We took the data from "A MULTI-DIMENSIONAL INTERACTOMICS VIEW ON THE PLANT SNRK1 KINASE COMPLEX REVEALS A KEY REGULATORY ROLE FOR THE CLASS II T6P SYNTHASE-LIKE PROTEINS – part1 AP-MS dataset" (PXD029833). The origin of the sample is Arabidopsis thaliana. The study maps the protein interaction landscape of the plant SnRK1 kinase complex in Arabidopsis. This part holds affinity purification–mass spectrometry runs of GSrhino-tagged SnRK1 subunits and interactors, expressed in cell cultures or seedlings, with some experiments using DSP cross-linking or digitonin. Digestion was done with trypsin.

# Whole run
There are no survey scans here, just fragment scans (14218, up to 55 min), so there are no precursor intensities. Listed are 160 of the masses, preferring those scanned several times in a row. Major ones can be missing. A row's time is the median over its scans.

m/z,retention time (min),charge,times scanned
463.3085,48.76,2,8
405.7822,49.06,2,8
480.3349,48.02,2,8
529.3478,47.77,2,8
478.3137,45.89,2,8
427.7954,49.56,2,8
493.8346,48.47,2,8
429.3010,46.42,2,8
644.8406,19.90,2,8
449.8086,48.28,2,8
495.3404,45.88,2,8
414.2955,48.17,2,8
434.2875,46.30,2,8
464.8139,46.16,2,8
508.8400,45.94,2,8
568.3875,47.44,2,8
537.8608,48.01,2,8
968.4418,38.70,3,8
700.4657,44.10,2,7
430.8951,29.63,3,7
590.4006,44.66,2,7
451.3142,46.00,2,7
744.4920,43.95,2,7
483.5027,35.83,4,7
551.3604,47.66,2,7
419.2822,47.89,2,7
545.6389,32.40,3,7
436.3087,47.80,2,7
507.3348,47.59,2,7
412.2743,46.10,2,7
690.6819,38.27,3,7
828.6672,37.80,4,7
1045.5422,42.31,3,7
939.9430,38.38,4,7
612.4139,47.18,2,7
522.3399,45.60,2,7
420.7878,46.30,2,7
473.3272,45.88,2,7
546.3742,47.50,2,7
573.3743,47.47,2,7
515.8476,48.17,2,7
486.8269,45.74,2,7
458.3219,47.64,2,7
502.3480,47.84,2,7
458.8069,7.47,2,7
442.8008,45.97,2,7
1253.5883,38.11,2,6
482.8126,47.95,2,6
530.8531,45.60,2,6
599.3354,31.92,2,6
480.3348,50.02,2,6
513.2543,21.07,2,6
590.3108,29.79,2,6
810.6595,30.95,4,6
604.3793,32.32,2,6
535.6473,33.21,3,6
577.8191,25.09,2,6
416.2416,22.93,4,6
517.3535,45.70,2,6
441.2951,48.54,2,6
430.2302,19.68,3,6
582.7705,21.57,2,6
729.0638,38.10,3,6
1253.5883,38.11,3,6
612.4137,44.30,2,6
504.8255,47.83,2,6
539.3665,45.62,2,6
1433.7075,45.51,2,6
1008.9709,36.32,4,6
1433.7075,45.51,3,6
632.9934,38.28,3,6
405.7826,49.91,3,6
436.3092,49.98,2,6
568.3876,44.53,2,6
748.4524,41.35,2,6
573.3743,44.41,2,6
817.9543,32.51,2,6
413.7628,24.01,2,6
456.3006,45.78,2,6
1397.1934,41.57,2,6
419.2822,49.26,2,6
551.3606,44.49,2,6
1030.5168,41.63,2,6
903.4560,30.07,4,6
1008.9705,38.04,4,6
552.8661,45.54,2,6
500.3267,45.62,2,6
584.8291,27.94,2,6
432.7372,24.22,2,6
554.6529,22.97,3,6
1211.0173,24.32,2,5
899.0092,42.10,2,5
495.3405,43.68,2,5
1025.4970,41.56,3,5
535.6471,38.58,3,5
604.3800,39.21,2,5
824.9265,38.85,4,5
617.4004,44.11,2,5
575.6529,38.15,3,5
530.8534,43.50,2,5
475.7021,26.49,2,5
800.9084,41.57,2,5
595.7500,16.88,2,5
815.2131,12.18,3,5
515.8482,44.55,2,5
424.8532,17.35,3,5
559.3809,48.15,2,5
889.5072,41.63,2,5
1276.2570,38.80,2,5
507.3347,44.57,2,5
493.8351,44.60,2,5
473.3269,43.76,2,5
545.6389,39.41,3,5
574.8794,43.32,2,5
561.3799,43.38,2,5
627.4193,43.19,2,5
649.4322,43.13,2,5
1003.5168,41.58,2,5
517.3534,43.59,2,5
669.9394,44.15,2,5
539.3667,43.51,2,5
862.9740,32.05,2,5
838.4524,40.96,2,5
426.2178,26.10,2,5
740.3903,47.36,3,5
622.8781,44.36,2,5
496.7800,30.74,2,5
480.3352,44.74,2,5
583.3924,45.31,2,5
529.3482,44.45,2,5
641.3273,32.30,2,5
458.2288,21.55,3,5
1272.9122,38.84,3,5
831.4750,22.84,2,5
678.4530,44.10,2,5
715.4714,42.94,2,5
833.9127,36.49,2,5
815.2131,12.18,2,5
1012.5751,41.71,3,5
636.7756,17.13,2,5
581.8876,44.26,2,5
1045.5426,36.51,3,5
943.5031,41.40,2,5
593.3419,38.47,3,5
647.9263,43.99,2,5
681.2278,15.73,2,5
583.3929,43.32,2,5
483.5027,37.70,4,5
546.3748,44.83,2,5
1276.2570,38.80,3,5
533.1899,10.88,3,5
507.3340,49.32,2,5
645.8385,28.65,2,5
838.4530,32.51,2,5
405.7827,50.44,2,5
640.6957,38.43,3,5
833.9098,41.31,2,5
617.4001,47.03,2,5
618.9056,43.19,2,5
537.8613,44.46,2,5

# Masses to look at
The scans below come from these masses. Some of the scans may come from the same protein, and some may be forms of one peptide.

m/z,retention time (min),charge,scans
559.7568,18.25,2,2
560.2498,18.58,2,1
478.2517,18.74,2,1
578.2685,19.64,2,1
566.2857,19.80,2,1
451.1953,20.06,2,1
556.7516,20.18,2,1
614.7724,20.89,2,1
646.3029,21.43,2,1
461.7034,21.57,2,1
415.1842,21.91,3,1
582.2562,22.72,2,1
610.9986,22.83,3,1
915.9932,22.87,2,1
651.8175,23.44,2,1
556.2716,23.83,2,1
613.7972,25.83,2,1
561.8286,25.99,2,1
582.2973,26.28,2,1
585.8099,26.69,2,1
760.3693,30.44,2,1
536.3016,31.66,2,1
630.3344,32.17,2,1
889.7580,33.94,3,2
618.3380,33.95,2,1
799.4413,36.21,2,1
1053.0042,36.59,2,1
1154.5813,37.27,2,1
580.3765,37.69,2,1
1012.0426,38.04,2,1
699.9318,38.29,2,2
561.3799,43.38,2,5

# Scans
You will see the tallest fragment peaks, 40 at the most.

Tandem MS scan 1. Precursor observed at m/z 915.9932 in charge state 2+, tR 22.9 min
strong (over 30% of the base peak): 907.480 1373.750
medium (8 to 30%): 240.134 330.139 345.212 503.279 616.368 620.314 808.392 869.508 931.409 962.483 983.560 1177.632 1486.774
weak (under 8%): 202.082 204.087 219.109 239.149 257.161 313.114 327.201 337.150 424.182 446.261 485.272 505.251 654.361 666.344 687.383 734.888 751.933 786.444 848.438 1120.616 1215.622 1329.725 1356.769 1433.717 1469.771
Leading candidate: SNQKPVGHNPGVIGTPTK - very strong, 99%
Source protein: GBF-interacting protein 1 N-terminal domain-containing protein (Q9LVK1)
Ions assigned:
345.212  y3+
446.261  y4+
503.279  y5+
616.368  y6+
869.508  y9+
983.560  y10+
1120.616  y11+
1177.632  y12+
1373.750  y14+
687.383  y14++
202.082  b2+
330.139  b3+
654.361  b6+
848.438  b8+
962.483  b9+
1215.622  b12+
1486.774  b15+
327.201  y3-H2O+
485.272  y5-H2O+
313.114  b3-NH3+
1469.771  b15-NH3+
734.888  b15-H2O++
907.480  precursor-NH3++
257.161  int(QK)
505.251  int(PVGHN)

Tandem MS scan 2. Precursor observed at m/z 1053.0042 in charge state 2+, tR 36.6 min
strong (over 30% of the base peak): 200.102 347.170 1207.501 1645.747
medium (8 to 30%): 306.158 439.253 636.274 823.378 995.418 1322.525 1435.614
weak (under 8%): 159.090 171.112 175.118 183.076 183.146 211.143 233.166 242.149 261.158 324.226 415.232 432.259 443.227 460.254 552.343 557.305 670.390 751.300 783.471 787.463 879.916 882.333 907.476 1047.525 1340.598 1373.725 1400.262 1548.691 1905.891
Leading candidate: AQFLPLLDPDLMDGASDMR - very strong, 99%
Source protein: Midasin (MDN1, A0A1P8AUY4)
Ions assigned:
175.118  y1+
306.158  y2+
636.274  y6+
751.300  y7+
882.333  y8+
995.418  y9+
1207.501  y11+
1322.525  y12+
1435.614  y13+
1548.691  y14+
1645.747  y15+
823.378  y15++
879.916  y16++
1905.891  y17+
200.102  b2+
347.170  b3+
460.254  b4+
557.305  b5+
670.390  b6+
783.471  b7+
183.076  b2-NH3+
443.227  b4-NH3+
432.259  a4+
183.146  int(LP-CO)
211.143  int(LP)
233.166  int(FL-CO)
261.158  int(FL)
324.226  int(LPL)
439.253  int(PLLD)

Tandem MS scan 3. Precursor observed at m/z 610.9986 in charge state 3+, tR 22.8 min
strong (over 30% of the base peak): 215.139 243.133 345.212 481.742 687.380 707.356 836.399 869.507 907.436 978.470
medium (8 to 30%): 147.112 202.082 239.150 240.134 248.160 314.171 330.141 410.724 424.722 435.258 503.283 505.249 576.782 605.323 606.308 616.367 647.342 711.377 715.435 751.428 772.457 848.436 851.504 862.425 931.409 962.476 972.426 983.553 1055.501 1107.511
Same neutral mass as scan 1, in a different charge state and at about the same time. Recurring here: that scan's b8+, b9+, y3+, y5+, y6+, y9+, y10+ and y14++.
Leading candidate: SNQKPVGHNPGVIGTPTK - very strong, 99%
Source protein: GBF-interacting protein 1 N-terminal domain-containing protein (Q9LVK1)
Ions assigned:
147.112  y1+
248.160  y2+
345.212  y3+
503.283  y5+
616.367  y6+
715.435  y7+
772.457  y8+
869.507  y9+
435.258  y9++
983.553  y10+
687.380  y14++
751.428  y15++
202.082  b2+
330.141  b3+
711.377  b7+
848.436  b8+
424.722  b8++
962.476  b9+
481.742  b9++
851.504  y9-H2O+
605.323  precursor-NH3+++
505.249  int(PVGHN)

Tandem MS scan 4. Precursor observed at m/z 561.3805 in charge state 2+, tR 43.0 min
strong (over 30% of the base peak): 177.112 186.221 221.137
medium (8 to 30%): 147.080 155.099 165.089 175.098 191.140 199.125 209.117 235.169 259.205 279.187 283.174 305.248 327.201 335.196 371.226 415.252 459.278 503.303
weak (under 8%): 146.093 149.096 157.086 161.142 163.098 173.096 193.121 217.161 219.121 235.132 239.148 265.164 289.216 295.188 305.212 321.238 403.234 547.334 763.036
Leading candidate: unknown

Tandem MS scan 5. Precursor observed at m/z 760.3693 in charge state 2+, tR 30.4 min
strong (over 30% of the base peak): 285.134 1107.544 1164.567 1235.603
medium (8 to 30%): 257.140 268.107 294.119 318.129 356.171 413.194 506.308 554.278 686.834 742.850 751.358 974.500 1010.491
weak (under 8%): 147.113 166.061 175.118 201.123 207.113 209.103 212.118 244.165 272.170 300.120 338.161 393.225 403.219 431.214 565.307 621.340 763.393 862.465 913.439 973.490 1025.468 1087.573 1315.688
Leading candidate: FHAGPPYEDIAFR - very strong, 99%
Source protein: Splicing factor Cactin (CTN, F4I2J8)
Ions assigned:
175.118  y1+
393.225  y3+
506.308  y4+
621.340  y5+
913.439  y7+
1010.491  y8+
1107.544  y9+
554.278  y9++
1164.567  y10+
1235.603  y11+
686.834  y12++
285.134  b2+
356.171  b3+
413.194  b4+
338.161  b3-H2O+
257.140  a2+
751.358  precursor-H2O++
209.103  int(HA)

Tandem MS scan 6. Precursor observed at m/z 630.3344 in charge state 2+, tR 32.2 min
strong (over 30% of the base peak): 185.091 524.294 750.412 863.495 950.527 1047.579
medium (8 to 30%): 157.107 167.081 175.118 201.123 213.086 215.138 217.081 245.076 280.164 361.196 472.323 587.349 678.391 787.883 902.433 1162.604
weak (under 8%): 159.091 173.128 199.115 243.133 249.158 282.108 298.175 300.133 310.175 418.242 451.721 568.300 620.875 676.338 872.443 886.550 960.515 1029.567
Leading candidate: PDPSIYDVVVR - very strong, 99%
Source protein: Pentatricopeptide repeat-containing protein At1g10270 (GRP23, Q9SY69)
Ions assigned:
175.118  y1+
472.323  y4+
587.349  y5+
750.412  y6+
863.495  y7+
950.527  y8+
1047.579  y9+
524.294  y9++
1162.604  y10+
213.086  b2+
157.107  y1-H2O+
1029.567  y9-H2O+
185.091  a2+
173.128  int(SI-CO)
201.123  int(SI)
280.164  int(PSI-H2O)
298.175  int(PSI)

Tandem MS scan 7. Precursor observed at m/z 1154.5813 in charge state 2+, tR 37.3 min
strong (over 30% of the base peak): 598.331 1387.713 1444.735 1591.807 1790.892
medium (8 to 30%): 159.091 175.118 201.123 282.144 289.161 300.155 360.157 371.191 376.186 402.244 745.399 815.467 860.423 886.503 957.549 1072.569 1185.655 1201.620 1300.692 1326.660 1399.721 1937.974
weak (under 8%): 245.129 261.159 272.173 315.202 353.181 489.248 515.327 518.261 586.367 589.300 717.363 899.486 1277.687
Leading candidate: EVAAFAQFGSDLDAATQALLNR - very strong, 99%
Source protein: ATP synthase subunit alpha, mitochondrial (ATPA, P92549)
Ions assigned:
175.118  y1+
289.161  y2+
402.244  y3+
515.327  y4+
586.367  y5+
815.467  y7+
886.503  y8+
957.549  y9+
1072.569  y10+
1185.655  y11+
1300.692  y12+
1387.713  y13+
1444.735  y14+
1591.807  y15+
860.423  y16++
1790.892  y17+
1937.974  y18+
300.155  b3+
371.191  b4+
518.261  b5+
589.300  b6+
717.363  b7+
282.144  b3-H2O+
353.181  b4-H2O+
201.123  a2+

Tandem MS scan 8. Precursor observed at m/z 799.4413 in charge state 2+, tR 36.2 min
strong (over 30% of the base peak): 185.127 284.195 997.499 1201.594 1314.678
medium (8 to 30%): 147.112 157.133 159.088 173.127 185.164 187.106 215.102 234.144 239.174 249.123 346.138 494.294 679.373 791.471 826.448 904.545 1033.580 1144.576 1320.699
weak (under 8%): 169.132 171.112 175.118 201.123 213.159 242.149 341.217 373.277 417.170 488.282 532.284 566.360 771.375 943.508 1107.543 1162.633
Leading candidate: IAVLGFGNFGQFLSK - very strong, 99%
Source protein: Arogenate dehydrogenase 2, chloroplastic (TYRAAT2, Q9LMR3)
Ions assigned:
147.112  y1+
234.144  y2+
494.294  y4+
679.373  y6+
826.448  y7+
997.499  y9+
1144.576  y10+
1201.594  y11+
1314.678  y12+
185.127  b2+
284.195  b3+
157.133  a2+
171.112  int(AV)
173.127  int(LS-CO)
185.164  int(VL-CO)
201.123  int(LS)
213.159  int(VL)
341.217  int(AVLG)
Probably co-isolated: EFSAEEISSMILIK (2+), giving y3+ 373.277, y8+ 904.545, y10+ 1162.633, y12+ 1320.699

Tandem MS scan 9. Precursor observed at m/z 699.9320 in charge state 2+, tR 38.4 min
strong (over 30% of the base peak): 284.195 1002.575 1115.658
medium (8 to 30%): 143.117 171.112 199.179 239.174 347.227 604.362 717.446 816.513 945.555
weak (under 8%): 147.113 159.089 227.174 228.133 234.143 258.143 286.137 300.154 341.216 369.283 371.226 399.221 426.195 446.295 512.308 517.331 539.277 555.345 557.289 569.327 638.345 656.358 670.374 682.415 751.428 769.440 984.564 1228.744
Leading candidate: none found

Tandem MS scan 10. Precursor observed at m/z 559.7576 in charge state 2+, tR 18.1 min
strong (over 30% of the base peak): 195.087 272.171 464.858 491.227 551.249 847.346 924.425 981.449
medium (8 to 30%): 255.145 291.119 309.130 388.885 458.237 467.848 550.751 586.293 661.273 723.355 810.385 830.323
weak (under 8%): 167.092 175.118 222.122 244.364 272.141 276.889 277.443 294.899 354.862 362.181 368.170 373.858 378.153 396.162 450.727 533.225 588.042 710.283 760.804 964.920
Leading candidate: HGNSHQGEPR - very strong, 99%
Source protein: Keratin, type I cytoskeletal 10 (KRT10, P13645, Homo sapiens) (or a close relative), a common contaminant
Ions assigned:
175.118  y1+
272.171  y2+
458.237  y4+
586.293  y5+
723.355  y6+
362.181  y6++
810.385  y7+
924.425  y8+
981.449  y9+
491.227  y9++
195.087  b2+
309.130  b3+
396.162  b4+
533.225  b5+
661.273  b6+
847.346  b8+
255.145  y2-NH3+
291.119  b3-H2O+
378.153  b4-H2O+
830.323  b8-NH3+
167.092  a2+
368.170  a4+
550.751  precursor-H2O++
551.249  precursor-NH3++

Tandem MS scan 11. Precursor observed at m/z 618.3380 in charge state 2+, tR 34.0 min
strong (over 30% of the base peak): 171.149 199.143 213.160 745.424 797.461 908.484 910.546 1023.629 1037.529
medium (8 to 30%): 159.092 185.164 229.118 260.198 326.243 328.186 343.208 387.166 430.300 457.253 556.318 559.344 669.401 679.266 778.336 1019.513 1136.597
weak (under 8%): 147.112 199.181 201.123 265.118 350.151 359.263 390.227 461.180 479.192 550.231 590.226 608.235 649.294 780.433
Leading candidate: VVEYWEAVLK - very strong, 99%
Source protein: Splicing factor Cactin (CTN, F4I2J8)
Ions assigned:
147.112  y1+
260.198  y2+
359.263  y3+
430.300  y4+
559.344  y5+
745.424  y6+
908.484  y7+
1037.529  y8+
1136.597  y9+
199.143  b2+
328.186  b3+
1019.513  y8-H2O+
171.149  a2+
201.123  int(VE-CO)
229.118  int(VE)
350.151  int(YW)
387.166  int(WEA)
461.180  int(EYW-H2O)
479.192  int(EYW)
550.231  int(YWEA)
608.235  int(EYWE)
159.092  imm. W
Probably co-isolated: IVLIQIVNPAR (2+), giving b2+ 213.160, b3+ 326.243, y3+ 343.208, y4+ 457.253, y5+ 556.318, y6+ 669.401, y7+ 797.461, y8+ 910.546, y9+ 1023.629

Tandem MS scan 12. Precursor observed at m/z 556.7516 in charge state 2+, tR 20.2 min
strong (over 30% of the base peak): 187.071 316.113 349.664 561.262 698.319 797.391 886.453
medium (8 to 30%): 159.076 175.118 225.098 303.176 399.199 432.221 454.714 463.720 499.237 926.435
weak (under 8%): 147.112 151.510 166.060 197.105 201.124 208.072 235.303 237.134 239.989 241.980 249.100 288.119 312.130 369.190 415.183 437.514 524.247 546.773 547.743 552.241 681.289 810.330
Leading candidate: DAEVHEEQR - very strong, 99%
Source protein: CBF1-interacting co-repressor CIR N-terminal domain-containing protein (AN1_LOCUS10939, A0A654F1U4)
Ions assigned:
175.118  y1+
303.176  y2+
432.221  y3+
561.262  y4+
698.319  y5+
349.664  y5++
797.391  y6+
399.199  y6++
926.435  y7+
463.720  y7++
499.237  y8++
187.071  b2+
316.113  b3+
415.183  b4+
552.241  b5+
681.289  b6+
810.330  b7+
454.714  y7-H2O++
159.076  a2+
288.119  a3+
524.247  a5+
547.743  precursor-H2O++
237.134  int(VH)

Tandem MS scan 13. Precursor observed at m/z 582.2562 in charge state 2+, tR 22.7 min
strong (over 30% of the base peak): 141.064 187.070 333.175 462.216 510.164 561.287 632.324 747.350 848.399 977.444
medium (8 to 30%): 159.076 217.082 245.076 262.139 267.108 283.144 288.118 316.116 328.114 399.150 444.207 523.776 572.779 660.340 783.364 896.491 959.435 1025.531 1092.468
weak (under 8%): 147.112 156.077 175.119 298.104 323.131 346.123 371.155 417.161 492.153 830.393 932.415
Leading candidate: ADETDAVEADK - very strong, 99%
Source protein: CBF1-interacting co-repressor CIR N-terminal domain-containing protein (AN1_LOCUS10939, A0A654F1U4)
Ions assigned:
147.112  y1+
262.139  y2+
333.175  y3+
462.216  y4+
561.287  y5+
632.324  y6+
747.350  y7+
848.399  y8+
977.444  y9+
1092.468  y10+
187.070  b2+
316.116  b3+
417.161  b4+
444.207  y4-H2O+
830.393  y8-H2O+
959.435  y9-H2O+
298.104  b3-H2O+
399.150  b4-H2O+
159.076  a2+
288.118  a3+
217.082  int(TD)
245.076  int(DE)
328.114  int(DET-H2O)
346.123  int(DET)

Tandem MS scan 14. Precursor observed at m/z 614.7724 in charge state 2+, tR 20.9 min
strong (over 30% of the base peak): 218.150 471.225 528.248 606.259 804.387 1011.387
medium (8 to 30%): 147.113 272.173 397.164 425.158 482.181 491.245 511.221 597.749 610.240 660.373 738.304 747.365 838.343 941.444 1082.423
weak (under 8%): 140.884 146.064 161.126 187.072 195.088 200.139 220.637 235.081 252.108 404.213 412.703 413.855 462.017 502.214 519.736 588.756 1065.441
Leading candidate: [+42.0106]-MNHGQQSGEAK - very strong, 99%
Source protein: Transcription initiation factor TFIID subunit 10 (TAF10, O04173)
Ions assigned:
147.113  y1+
218.150  y2+
404.213  y4+
491.245  y5+
747.365  y7+
804.387  y8+
941.444  y9+
471.225  y9++
528.248  y10++
425.158  b3+
482.181  b4+
610.240  b5+
738.304  b6+
1011.387  b9+
1082.423  b10+
200.139  y2-H2O+
519.736  y10-NH3++
146.064  a1+
397.164  a3+
606.259  precursor-NH3++
187.072  int(GE)
195.088  int(HG)
252.108  int(NH)

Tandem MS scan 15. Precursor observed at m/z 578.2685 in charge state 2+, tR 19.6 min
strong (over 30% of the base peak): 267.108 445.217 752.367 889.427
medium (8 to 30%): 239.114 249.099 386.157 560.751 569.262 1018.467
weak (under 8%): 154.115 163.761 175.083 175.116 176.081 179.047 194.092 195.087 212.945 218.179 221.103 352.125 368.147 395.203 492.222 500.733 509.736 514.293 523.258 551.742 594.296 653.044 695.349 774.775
Leading candidate: HEHGTAQYGR - very strong, 99%
Source protein: 30-kDa cleavage and polyadenylation specificity factor 30 (CPSF30, A9LNK9)
Ions assigned:
175.116  y1+
395.203  y3+
523.258  y4+
594.296  y5+
695.349  y6+
752.367  y7+
889.427  y8+
445.217  y8++
1018.467  y9+
509.736  y9++
267.108  b2+
500.733  y9-H2O++
249.099  b2-H2O+
386.157  b3-H2O+
239.114  a2+
569.262  precursor-H2O++
195.087  int(HG)

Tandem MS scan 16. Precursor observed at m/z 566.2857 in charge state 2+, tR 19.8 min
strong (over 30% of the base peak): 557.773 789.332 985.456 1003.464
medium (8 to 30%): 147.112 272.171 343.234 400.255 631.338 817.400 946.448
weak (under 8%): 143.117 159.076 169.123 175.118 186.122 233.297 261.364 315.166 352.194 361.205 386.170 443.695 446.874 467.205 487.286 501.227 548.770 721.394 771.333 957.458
Leading candidate: KGEGEGSSGPVK - very strong, 99%
Source protein: Uncharacterized protein (At5g27860, F4K5Q4)
Ions assigned:
147.112  y1+
343.234  y3+
400.255  y4+
487.286  y5+
631.338  y7+
817.400  y9+
946.448  y10+
1003.464  y11+
186.122  b2+
315.166  b3+
501.227  b5+
789.332  b9+
443.695  b10++
985.456  b11+
771.333  b9-H2O+
386.170  b9-H2O++
957.458  a11+
557.773  precursor-NH3++

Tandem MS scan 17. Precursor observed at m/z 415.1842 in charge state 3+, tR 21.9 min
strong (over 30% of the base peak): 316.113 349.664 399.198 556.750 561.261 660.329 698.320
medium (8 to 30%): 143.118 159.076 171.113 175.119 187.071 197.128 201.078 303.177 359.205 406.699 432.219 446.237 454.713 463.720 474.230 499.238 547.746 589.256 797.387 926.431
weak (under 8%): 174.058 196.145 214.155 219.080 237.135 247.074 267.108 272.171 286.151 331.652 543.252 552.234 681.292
Against scan 12, the neutral mass is about 131.04 Da heavier. The peaks in common include scan 12's y4+, y5+, y5++, y6+, y6++, y7+, y7++ and y8++.
Leading candidate: MDAEVHEEQR - very strong, 99%
Source protein: CBF1-interacting co-repressor CIR N-terminal domain-containing protein (AN1_LOCUS10939, A0A654F1U4)
Ions assigned:
175.119  y1+
303.177  y2+
432.219  y3+
561.261  y4+
698.320  y5+
349.664  y5++
797.387  y6+
399.198  y6++
926.431  y7+
463.720  y7++
499.238  y8++
556.750  y9++
247.074  b2+
286.151  y2-NH3+
543.252  y4-H2O+
681.292  y5-NH3+
454.713  y7-H2O++
547.746  y9-H2O++
219.080  a2+
159.076  int(DA-CO)
187.071  int(DA)
237.135  int(VH)
267.108  int(HE)
316.113  int(DAE)

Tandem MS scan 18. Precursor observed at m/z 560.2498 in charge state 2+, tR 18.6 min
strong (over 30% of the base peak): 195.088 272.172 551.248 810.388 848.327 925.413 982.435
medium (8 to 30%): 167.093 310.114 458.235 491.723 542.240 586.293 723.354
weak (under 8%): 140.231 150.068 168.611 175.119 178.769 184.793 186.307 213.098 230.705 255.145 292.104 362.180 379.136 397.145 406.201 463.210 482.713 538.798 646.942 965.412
Relative to scan 10, the neutral mass is about 0.98 Da heavier. Shared peaks include that scan's b2+, y1+, y2+, y4+, y5+, y6+, y6++ and y7+. Shifted by that mass: scan 10's b3+ to 310.114, b4+ to 397.145, b8+ to 848.327, y8+ to 925.413, y9+ to 982.435.
Leading candidate: HGN[+0.9840]SHQGEPR - very strong, 99%
Source protein: Keratin, type I cytoskeletal 10 (KRT10, P13645, Homo sapiens) (or a close relative), a common contaminant
Ions assigned:
175.119  y1+
272.172  y2+
458.235  y4+
586.293  y5+
723.354  y6+
362.180  y6++
810.388  y7+
925.413  y8+
463.210  y8++
982.435  y9+
491.723  y9++
195.088  b2+
310.114  b3+
397.145  b4+
848.327  b8+
255.145  y2-NH3+
965.412  y9-NH3+
482.713  y9-H2O++
292.104  b3-H2O+
379.136  b4-H2O+
167.093  a2+
551.248  precursor-H2O++

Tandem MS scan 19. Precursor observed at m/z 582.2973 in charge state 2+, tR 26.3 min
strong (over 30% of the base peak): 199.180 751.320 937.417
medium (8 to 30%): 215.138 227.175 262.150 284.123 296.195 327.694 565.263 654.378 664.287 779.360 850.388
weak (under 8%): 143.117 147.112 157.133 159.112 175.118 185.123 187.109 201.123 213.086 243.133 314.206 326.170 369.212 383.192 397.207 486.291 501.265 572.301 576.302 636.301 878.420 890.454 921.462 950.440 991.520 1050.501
Leading candidate: LISVSSAEDSR - very strong, 99%
Source protein: Midasin (MDN1, A0A1P8AUY4)
Ions assigned:
175.118  y1+
262.150  y2+
664.287  y6+
751.320  y7+
850.388  y8+
937.417  y9+
1050.501  y10+
227.175  b2+
314.206  b3+
296.195  b3-H2O+
199.180  a2+
159.112  int(SV-CO)
187.109  int(SV)
201.123  int(IS)

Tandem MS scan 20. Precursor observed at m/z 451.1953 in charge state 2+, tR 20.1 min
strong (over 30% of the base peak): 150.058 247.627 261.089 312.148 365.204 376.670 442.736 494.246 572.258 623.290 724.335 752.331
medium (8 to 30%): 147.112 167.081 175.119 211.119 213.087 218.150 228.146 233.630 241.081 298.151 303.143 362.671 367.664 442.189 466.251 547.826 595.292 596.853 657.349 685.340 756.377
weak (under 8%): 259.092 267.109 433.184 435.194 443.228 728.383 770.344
Leading candidate: ARHEEEM - strong, 95%
Source protein: Splicing factor Cactin (CTN, F4I2J8)
Ions assigned:
150.058  y1+
228.146  b2+
365.204  b3+
494.246  b4+
247.627  b4++
623.290  b5+
312.148  b5++
752.331  b6+
376.670  b6++
261.089  y2-H2O+
211.119  b2-NH3+
303.143  b5-H2O++
367.664  b6-H2O++
466.251  a4+
595.292  a5+
724.335  a6+
442.189  precursor-H2O++
241.081  int(EE-H2O)
259.092  int(EE)
267.109  int(HE)

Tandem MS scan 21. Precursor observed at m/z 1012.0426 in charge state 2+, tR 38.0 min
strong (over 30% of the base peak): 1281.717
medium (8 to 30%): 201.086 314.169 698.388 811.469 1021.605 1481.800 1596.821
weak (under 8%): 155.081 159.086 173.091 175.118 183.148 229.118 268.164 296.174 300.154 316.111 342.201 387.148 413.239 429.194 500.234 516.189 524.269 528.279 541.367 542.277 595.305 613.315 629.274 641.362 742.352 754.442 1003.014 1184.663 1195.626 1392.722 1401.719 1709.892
Leading candidate: EAILDAEPYPILGLFSFK - very strong, 99%
Source protein: Twinkle homolog protein, chloroplastic/mitochondrial (At1g30680, B5X582)
Ions assigned:
528.279  y4+
641.362  y5+
698.388  y6+
811.469  y7+
1021.605  y9+
1184.663  y10+
1281.717  y11+
1481.800  y13+
1596.821  y14+
1709.892  y15+
201.086  b2+
314.169  b3+
542.277  b5+
613.315  b6+
742.352  b7+
524.269  b5-H2O+
595.305  b6-H2O+
173.091  a2+
229.118  int(LD)
300.154  int(LDA)
316.111  int(DAE)
342.201  int(ILD)
413.239  int(AILD)
429.194  int(LDAE)

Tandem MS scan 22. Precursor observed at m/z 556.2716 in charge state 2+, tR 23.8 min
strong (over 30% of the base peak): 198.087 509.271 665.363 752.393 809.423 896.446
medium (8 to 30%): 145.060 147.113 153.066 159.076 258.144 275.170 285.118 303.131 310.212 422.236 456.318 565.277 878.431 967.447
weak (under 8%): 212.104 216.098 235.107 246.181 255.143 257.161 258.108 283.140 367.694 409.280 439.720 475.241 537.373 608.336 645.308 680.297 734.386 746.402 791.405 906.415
Leading candidate: GSASGSGVSFQK - very strong, 99%
Source protein: CBF1-interacting co-repressor CIR N-terminal domain-containing protein (AN1_LOCUS10939, A0A654F1U4)
Ions assigned:
147.113  y1+
275.170  y2+
422.236  y3+
509.271  y4+
608.336  y5+
665.363  y6+
752.393  y7+
809.423  y8+
896.446  y9+
145.060  b2+
216.098  b3+
303.131  b4+
257.161  y2-H2O+
258.144  y2-NH3+
734.386  y7-H2O+
367.694  y7-H2O++
791.405  y8-H2O+
878.431  y9-H2O+
439.720  y9-H2O++
475.241  y10-H2O++
198.087  b3-H2O+
285.118  b4-H2O+
159.076  int(SA)
235.107  int(SF)

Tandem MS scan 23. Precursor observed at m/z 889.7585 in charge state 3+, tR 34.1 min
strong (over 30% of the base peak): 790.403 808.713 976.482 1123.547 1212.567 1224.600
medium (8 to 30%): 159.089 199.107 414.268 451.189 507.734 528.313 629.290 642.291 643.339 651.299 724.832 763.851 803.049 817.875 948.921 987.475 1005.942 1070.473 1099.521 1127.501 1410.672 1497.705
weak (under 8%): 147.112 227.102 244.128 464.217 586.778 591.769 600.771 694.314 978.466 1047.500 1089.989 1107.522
Leading candidate: SGVPESHPLEHSWTFWFDNPAVK - very strong, 99%
Source protein: Eukaryotic translation initiation factor 4E-1 (EIF4E1, O23252)
Ions assigned:
147.112  y1+
414.268  y4+
528.313  y5+
643.339  y6+
790.403  y7+
976.482  y8+
1123.547  y9+
1224.600  y10+
1410.672  y11+
1497.705  y12+
817.875  y13++
987.475  y16++
1099.521  y18++
1212.567  y20++
808.713  y20+++
244.128  b3+
694.314  b7+
629.290  b12++
1070.473  b18++
1127.501  b19++
978.466  y16-H2O++
1047.500  y17-NH3++
763.851  b14-H2O++
199.107  int(PE-CO)
227.102  int(PE)
451.189  int(PESH)
159.089  imm. W

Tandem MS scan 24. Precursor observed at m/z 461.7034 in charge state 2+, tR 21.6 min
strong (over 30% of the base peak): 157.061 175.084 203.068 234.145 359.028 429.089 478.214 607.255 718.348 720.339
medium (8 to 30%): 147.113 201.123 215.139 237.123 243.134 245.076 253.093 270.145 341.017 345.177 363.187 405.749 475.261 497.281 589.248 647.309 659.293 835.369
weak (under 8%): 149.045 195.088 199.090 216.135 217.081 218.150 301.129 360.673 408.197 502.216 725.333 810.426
Leading candidate: SDLEDESK - very strong, 99%
Source protein: CBF1-interacting co-repressor CIR N-terminal domain-containing protein (AN1_LOCUS10939, A0A654F1U4)
Ions assigned:
147.113  y1+
234.145  y2+
363.187  y3+
478.214  y4+
607.255  y5+
720.339  y6+
360.673  y6++
835.369  y7+
203.068  b2+
216.135  y2-H2O+
345.177  y3-H2O+
589.248  y5-H2O+
215.139  int(LE-CO)
217.081  int(ES)
243.134  int(LE)
245.076  int(ED)

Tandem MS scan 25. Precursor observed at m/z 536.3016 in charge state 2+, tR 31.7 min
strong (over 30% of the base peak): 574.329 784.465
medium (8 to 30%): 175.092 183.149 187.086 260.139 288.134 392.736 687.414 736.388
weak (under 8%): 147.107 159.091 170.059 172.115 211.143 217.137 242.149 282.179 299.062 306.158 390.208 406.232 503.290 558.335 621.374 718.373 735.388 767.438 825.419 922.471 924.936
Leading candidate: TWPIALQSR - very strong, 99%
Source protein: DEAD-box ATP-dependent RNA helicase 40 (RH40, Q9SQV1)
Ions assigned:
390.208  y3+
503.290  y4+
574.329  y5+
687.414  y6+
784.465  y7+
392.736  y7++
288.134  b2+
767.438  y7-NH3+
260.139  a2+
183.149  int(PI-CO)
211.143  int(PI)
242.149  int(LQ)
282.179  int(PIA)
159.091  imm. W

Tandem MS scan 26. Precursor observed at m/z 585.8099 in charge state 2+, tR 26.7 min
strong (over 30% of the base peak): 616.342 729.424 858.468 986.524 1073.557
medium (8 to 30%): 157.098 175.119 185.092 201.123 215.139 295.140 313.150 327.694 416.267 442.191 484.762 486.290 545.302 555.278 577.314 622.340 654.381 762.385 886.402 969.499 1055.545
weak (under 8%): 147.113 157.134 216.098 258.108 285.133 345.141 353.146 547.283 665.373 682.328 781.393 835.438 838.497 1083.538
Leading candidate: PSQELAEQLR - very strong, 99%
Source protein: Midasin (MDN1, A0A1P8AUY4)
Ions assigned:
175.119  y1+
545.302  y4+
616.342  y5+
729.424  y6+
858.468  y7+
986.524  y8+
1073.557  y9+
185.092  b2+
313.150  b3+
442.191  b4+
555.278  b5+
969.499  y8-NH3+
484.762  y8-H2O++
1055.545  y9-H2O+
295.140  b3-H2O+
157.098  a2+
216.098  int(SQ)
258.108  int(QE)
345.141  int(SQE)

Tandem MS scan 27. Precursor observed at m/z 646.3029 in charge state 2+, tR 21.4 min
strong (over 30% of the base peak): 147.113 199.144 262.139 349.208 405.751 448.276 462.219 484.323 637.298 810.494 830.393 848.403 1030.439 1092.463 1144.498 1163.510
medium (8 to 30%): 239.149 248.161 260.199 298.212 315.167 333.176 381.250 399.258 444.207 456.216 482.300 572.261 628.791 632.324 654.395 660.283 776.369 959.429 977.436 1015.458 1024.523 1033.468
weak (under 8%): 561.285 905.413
Against scan 13, this peptide measures about 128.09 Da heavier. The peaks in common include that scan's y2+, y3+, y4+, y5+, y6+, y8+, y9+ and y10+. Shifted by that mass: scan 13's b2+ to 315.167 (b3+ here), b3+ to 444.207 (b4+ here).
Leading candidate: KADETDAVEADK - very strong, 99%
Source protein: CBF1-interacting co-repressor CIR N-terminal domain-containing protein (AN1_LOCUS10939, A0A654F1U4)
Ions assigned:
147.113  y1+
262.139  y2+
333.176  y3+
462.219  y4+
561.285  y5+
632.324  y6+
848.403  y8+
977.436  y9+
1092.463  y10+
1163.510  y11+
315.167  b3+
444.207  b4+
660.283  b6+
830.393  b8+
959.429  b9+
637.298  precursor-H2O++

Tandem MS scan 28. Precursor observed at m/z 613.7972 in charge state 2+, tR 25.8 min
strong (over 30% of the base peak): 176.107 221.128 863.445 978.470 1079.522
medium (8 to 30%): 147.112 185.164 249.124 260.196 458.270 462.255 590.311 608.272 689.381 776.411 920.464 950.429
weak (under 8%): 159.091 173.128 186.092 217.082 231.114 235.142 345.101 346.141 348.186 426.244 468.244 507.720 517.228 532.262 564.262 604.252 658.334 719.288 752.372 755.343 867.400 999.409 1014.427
Leading candidate: FTDSSVQSDIK - very strong, 99%
Source protein: Heat shock 70 kDa protein 3 (HSP70-3, O65719)
Ions assigned:
147.112  y1+
260.196  y2+
462.255  y4+
590.311  y5+
689.381  y6+
776.411  y7+
863.445  y8+
978.470  y9+
1079.522  y10+
249.124  b2+
231.114  b2-H2O+
346.141  b3-H2O+
221.128  a2+
217.082  int(TD)

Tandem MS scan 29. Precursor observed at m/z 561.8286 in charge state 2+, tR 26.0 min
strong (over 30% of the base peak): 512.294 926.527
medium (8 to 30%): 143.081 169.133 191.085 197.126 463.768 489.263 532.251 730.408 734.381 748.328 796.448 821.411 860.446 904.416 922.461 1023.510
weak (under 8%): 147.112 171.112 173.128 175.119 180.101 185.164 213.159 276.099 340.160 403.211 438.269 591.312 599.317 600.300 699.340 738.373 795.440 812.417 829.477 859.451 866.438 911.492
Leading candidate: VPPVIQPSASK - very strong, 99%
Source protein: PPPDE domain-containing protein (AXX17_At3g07000, A0A178VIL3)
Ions assigned:
147.112  y1+
489.263  y5+
730.408  y7+
829.477  y8+
926.527  y9+
463.768  y9++
512.294  y10++
197.126  b2+
599.317  y6-H2O+
600.300  y6-NH3+
169.133  a2+
185.164  int(VI-CO)
213.159  int(VI)
438.269  int(PVIQ)

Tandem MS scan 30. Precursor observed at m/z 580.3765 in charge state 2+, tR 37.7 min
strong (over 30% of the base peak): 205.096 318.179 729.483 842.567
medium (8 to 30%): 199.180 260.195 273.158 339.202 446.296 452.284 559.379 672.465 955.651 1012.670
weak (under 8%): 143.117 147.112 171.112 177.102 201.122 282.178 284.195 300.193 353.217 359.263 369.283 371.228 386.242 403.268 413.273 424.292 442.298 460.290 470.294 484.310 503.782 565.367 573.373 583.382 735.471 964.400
Leading candidate: FGLLGLLSVIK - very strong, 99%
Source protein: NOT2/NOT3/NOT5 C-terminal domain-containing protein (AN1_LOCUS836, A0A654EIE3)
Ions assigned:
147.112  y1+
260.195  y2+
359.263  y3+
446.296  y4+
559.379  y5+
672.465  y6+
729.483  y7+
842.567  y8+
955.651  y9+
1012.670  y10+
205.096  b2+
318.179  b3+
413.273  y8-NH3++
177.102  a2+
143.117  int(GL-CO)
171.112  int(GL)
201.122  int(LS)
282.178  int(LSV-H2O)
284.195  int(GLL)
300.193  int(LSV)
371.228  int(GLLS)

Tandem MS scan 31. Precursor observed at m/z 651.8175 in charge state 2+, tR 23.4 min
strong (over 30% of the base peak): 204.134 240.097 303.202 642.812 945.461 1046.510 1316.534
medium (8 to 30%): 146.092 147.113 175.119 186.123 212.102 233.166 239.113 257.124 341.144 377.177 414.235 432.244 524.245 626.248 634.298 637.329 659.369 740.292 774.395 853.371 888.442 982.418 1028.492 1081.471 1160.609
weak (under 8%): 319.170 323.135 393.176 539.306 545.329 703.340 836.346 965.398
Leading candidate: QQTGNDNIEVGK - very strong, 99%
Source protein: Metacaspase-4 (AMC4, O64517)
Ions assigned:
147.113  y1+
204.134  y2+
303.202  y3+
432.244  y4+
545.329  y5+
659.369  y6+
774.395  y7+
888.442  y8+
945.461  y9+
1046.510  y10+
257.124  b2+
186.123  y2-H2O+
414.235  y4-H2O+
1028.492  y10-H2O+
239.113  b2-H2O+
240.097  b2-NH3+
341.144  b3-NH3+
626.248  b6-H2O+
740.292  b7-H2O+
853.371  b8-H2O+
982.418  b9-H2O+
642.812  precursor-H2O++

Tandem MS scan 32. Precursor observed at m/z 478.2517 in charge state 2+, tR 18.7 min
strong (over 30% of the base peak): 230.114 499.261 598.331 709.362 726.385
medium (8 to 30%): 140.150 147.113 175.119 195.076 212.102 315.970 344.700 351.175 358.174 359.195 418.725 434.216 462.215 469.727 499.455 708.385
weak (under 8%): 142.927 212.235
Leading candidate: TQQVGGHTK - very strong, 99%
Source protein: GBF-interacting protein 1 N-terminal domain-containing protein (Q9LVK1)
Ions assigned:
147.113  y1+
499.261  y5+
598.331  y6+
726.385  y7+
230.114  b2+
358.174  b3+
708.385  y7-H2O+
709.362  y7-NH3+
418.725  y8-H2O++
212.102  b2-H2O+
351.175  int(VGGH)

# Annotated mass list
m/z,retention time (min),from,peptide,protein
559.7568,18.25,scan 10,HGNSHQGEPR,"KRT10 of Homo sapiens (or a close relative), a contaminant"
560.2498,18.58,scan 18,HGN[+0.9840]SHQGEPR,"KRT10 of Homo sapiens (or a close relative), a contaminant"
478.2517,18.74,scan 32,TQQVGGHTK,GBF-interacting protein 1 N-terminal domain-containing protein (Q9LVK1)
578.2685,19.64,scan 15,HEHGTAQYGR,CPSF30
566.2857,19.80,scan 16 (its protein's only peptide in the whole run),KGEGEGSSGPVK,Uncharacterized protein (F4K5Q4) (rests on one peptide)
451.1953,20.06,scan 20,ARHEEEM,CTN
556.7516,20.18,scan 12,DAEVHEEQR,CBF1-interacting co-repressor CIR N-terminal domain-containing protein (A0A654F1U4)
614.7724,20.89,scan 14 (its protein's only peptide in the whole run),[+42.0106]-MNHGQQSGEAK,TAF10 (rests on one peptide)
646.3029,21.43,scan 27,KADETDAVEADK,CBF1-interacting co-repressor CIR N-terminal domain-containing protein (A0A654F1U4)
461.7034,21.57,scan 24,SDLEDESK,CBF1-interacting co-repressor CIR N-terminal domain-containing protein (A0A654F1U4)
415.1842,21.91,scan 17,MDAEVHEEQR,CBF1-interacting co-repressor CIR N-terminal domain-containing protein (A0A654F1U4)
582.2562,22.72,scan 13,ADETDAVEADK,CBF1-interacting co-repressor CIR N-terminal domain-containing protein (A0A654F1U4)
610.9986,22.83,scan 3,SNQKPVGHNPGVIGTPTK,GBF-interacting protein 1 N-terminal domain-containing protein (Q9LVK1)
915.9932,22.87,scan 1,SNQKPVGHNPGVIGTPTK,GBF-interacting protein 1 N-terminal domain-containing protein (Q9LVK1)
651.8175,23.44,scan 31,QQTGNDNIEVGK,AMC4
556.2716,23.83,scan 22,GSASGSGVSFQK,CBF1-interacting co-repressor CIR N-terminal domain-containing protein (A0A654F1U4)
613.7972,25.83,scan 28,FTDSSVQSDIK,HSP70-3
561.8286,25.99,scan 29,VPPVIQPSASK,PPPDE domain-containing protein (A0A178VIL3)
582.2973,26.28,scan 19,LISVSSAEDSR,MDN1
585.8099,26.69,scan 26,PSQELAEQLR,MDN1
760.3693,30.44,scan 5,FHAGPPYEDIAFR,CTN
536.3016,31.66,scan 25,TWPIALQSR,RH40
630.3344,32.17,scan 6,PDPSIYDVVVR,GRP23
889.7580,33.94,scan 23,SGVPESHPLEHSWTFWFDNPAVK,EIF4E1
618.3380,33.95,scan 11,VVEYWEAVLK,CTN
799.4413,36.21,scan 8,IAVLGFGNFGQFLSK,TYRAAT2
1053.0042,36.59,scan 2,AQFLPLLDPDLMDGASDMR,MDN1
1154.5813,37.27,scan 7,EVAAFAQFGSDLDAATQALLNR,ATPA
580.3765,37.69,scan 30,FGLLGLLSVIK,NOT2/NOT3/NOT5 C-terminal domain-containing protein (A0A654EIE3)
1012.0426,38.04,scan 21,EAILDAEPYPILGLFSFK,At1g30680
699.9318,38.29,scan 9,unlabelled,-
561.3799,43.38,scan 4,"likely an ethoxylated polymer, one of a series 44.026 Da apart in neutral mass",-

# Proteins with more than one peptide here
- Scans 1, 3 and 32: 2 peptides of GBF-interacting protein 1 N-terminal domain-containing protein (Q9LVK1). These scans cover residues 343-351 and 363-380 of its 870 residues.
- Scans 2, 19 and 26: 3 peptides of Midasin (MDN1, A0A1P8AUY4). These scans cover residues 3453-3463, 3965-3983 and 5125-5134 of its 5400 residues.
- Scans 5, 11 and 20: 3 peptides of Splicing factor Cactin (CTN, F4I2J8). These scans cover residues 183-189, 411-420 and 668-680 of its 716 residues.
- Scans 12, 13, 17, 22, 24 and 27: 6 peptides of CBF1-interacting co-repressor CIR N-terminal domain-containing protein (AN1_LOCUS10939, A0A654F1U4). These scans cover residues 81-92, 234-241, 415-424 and 430-441 of its 493 residues.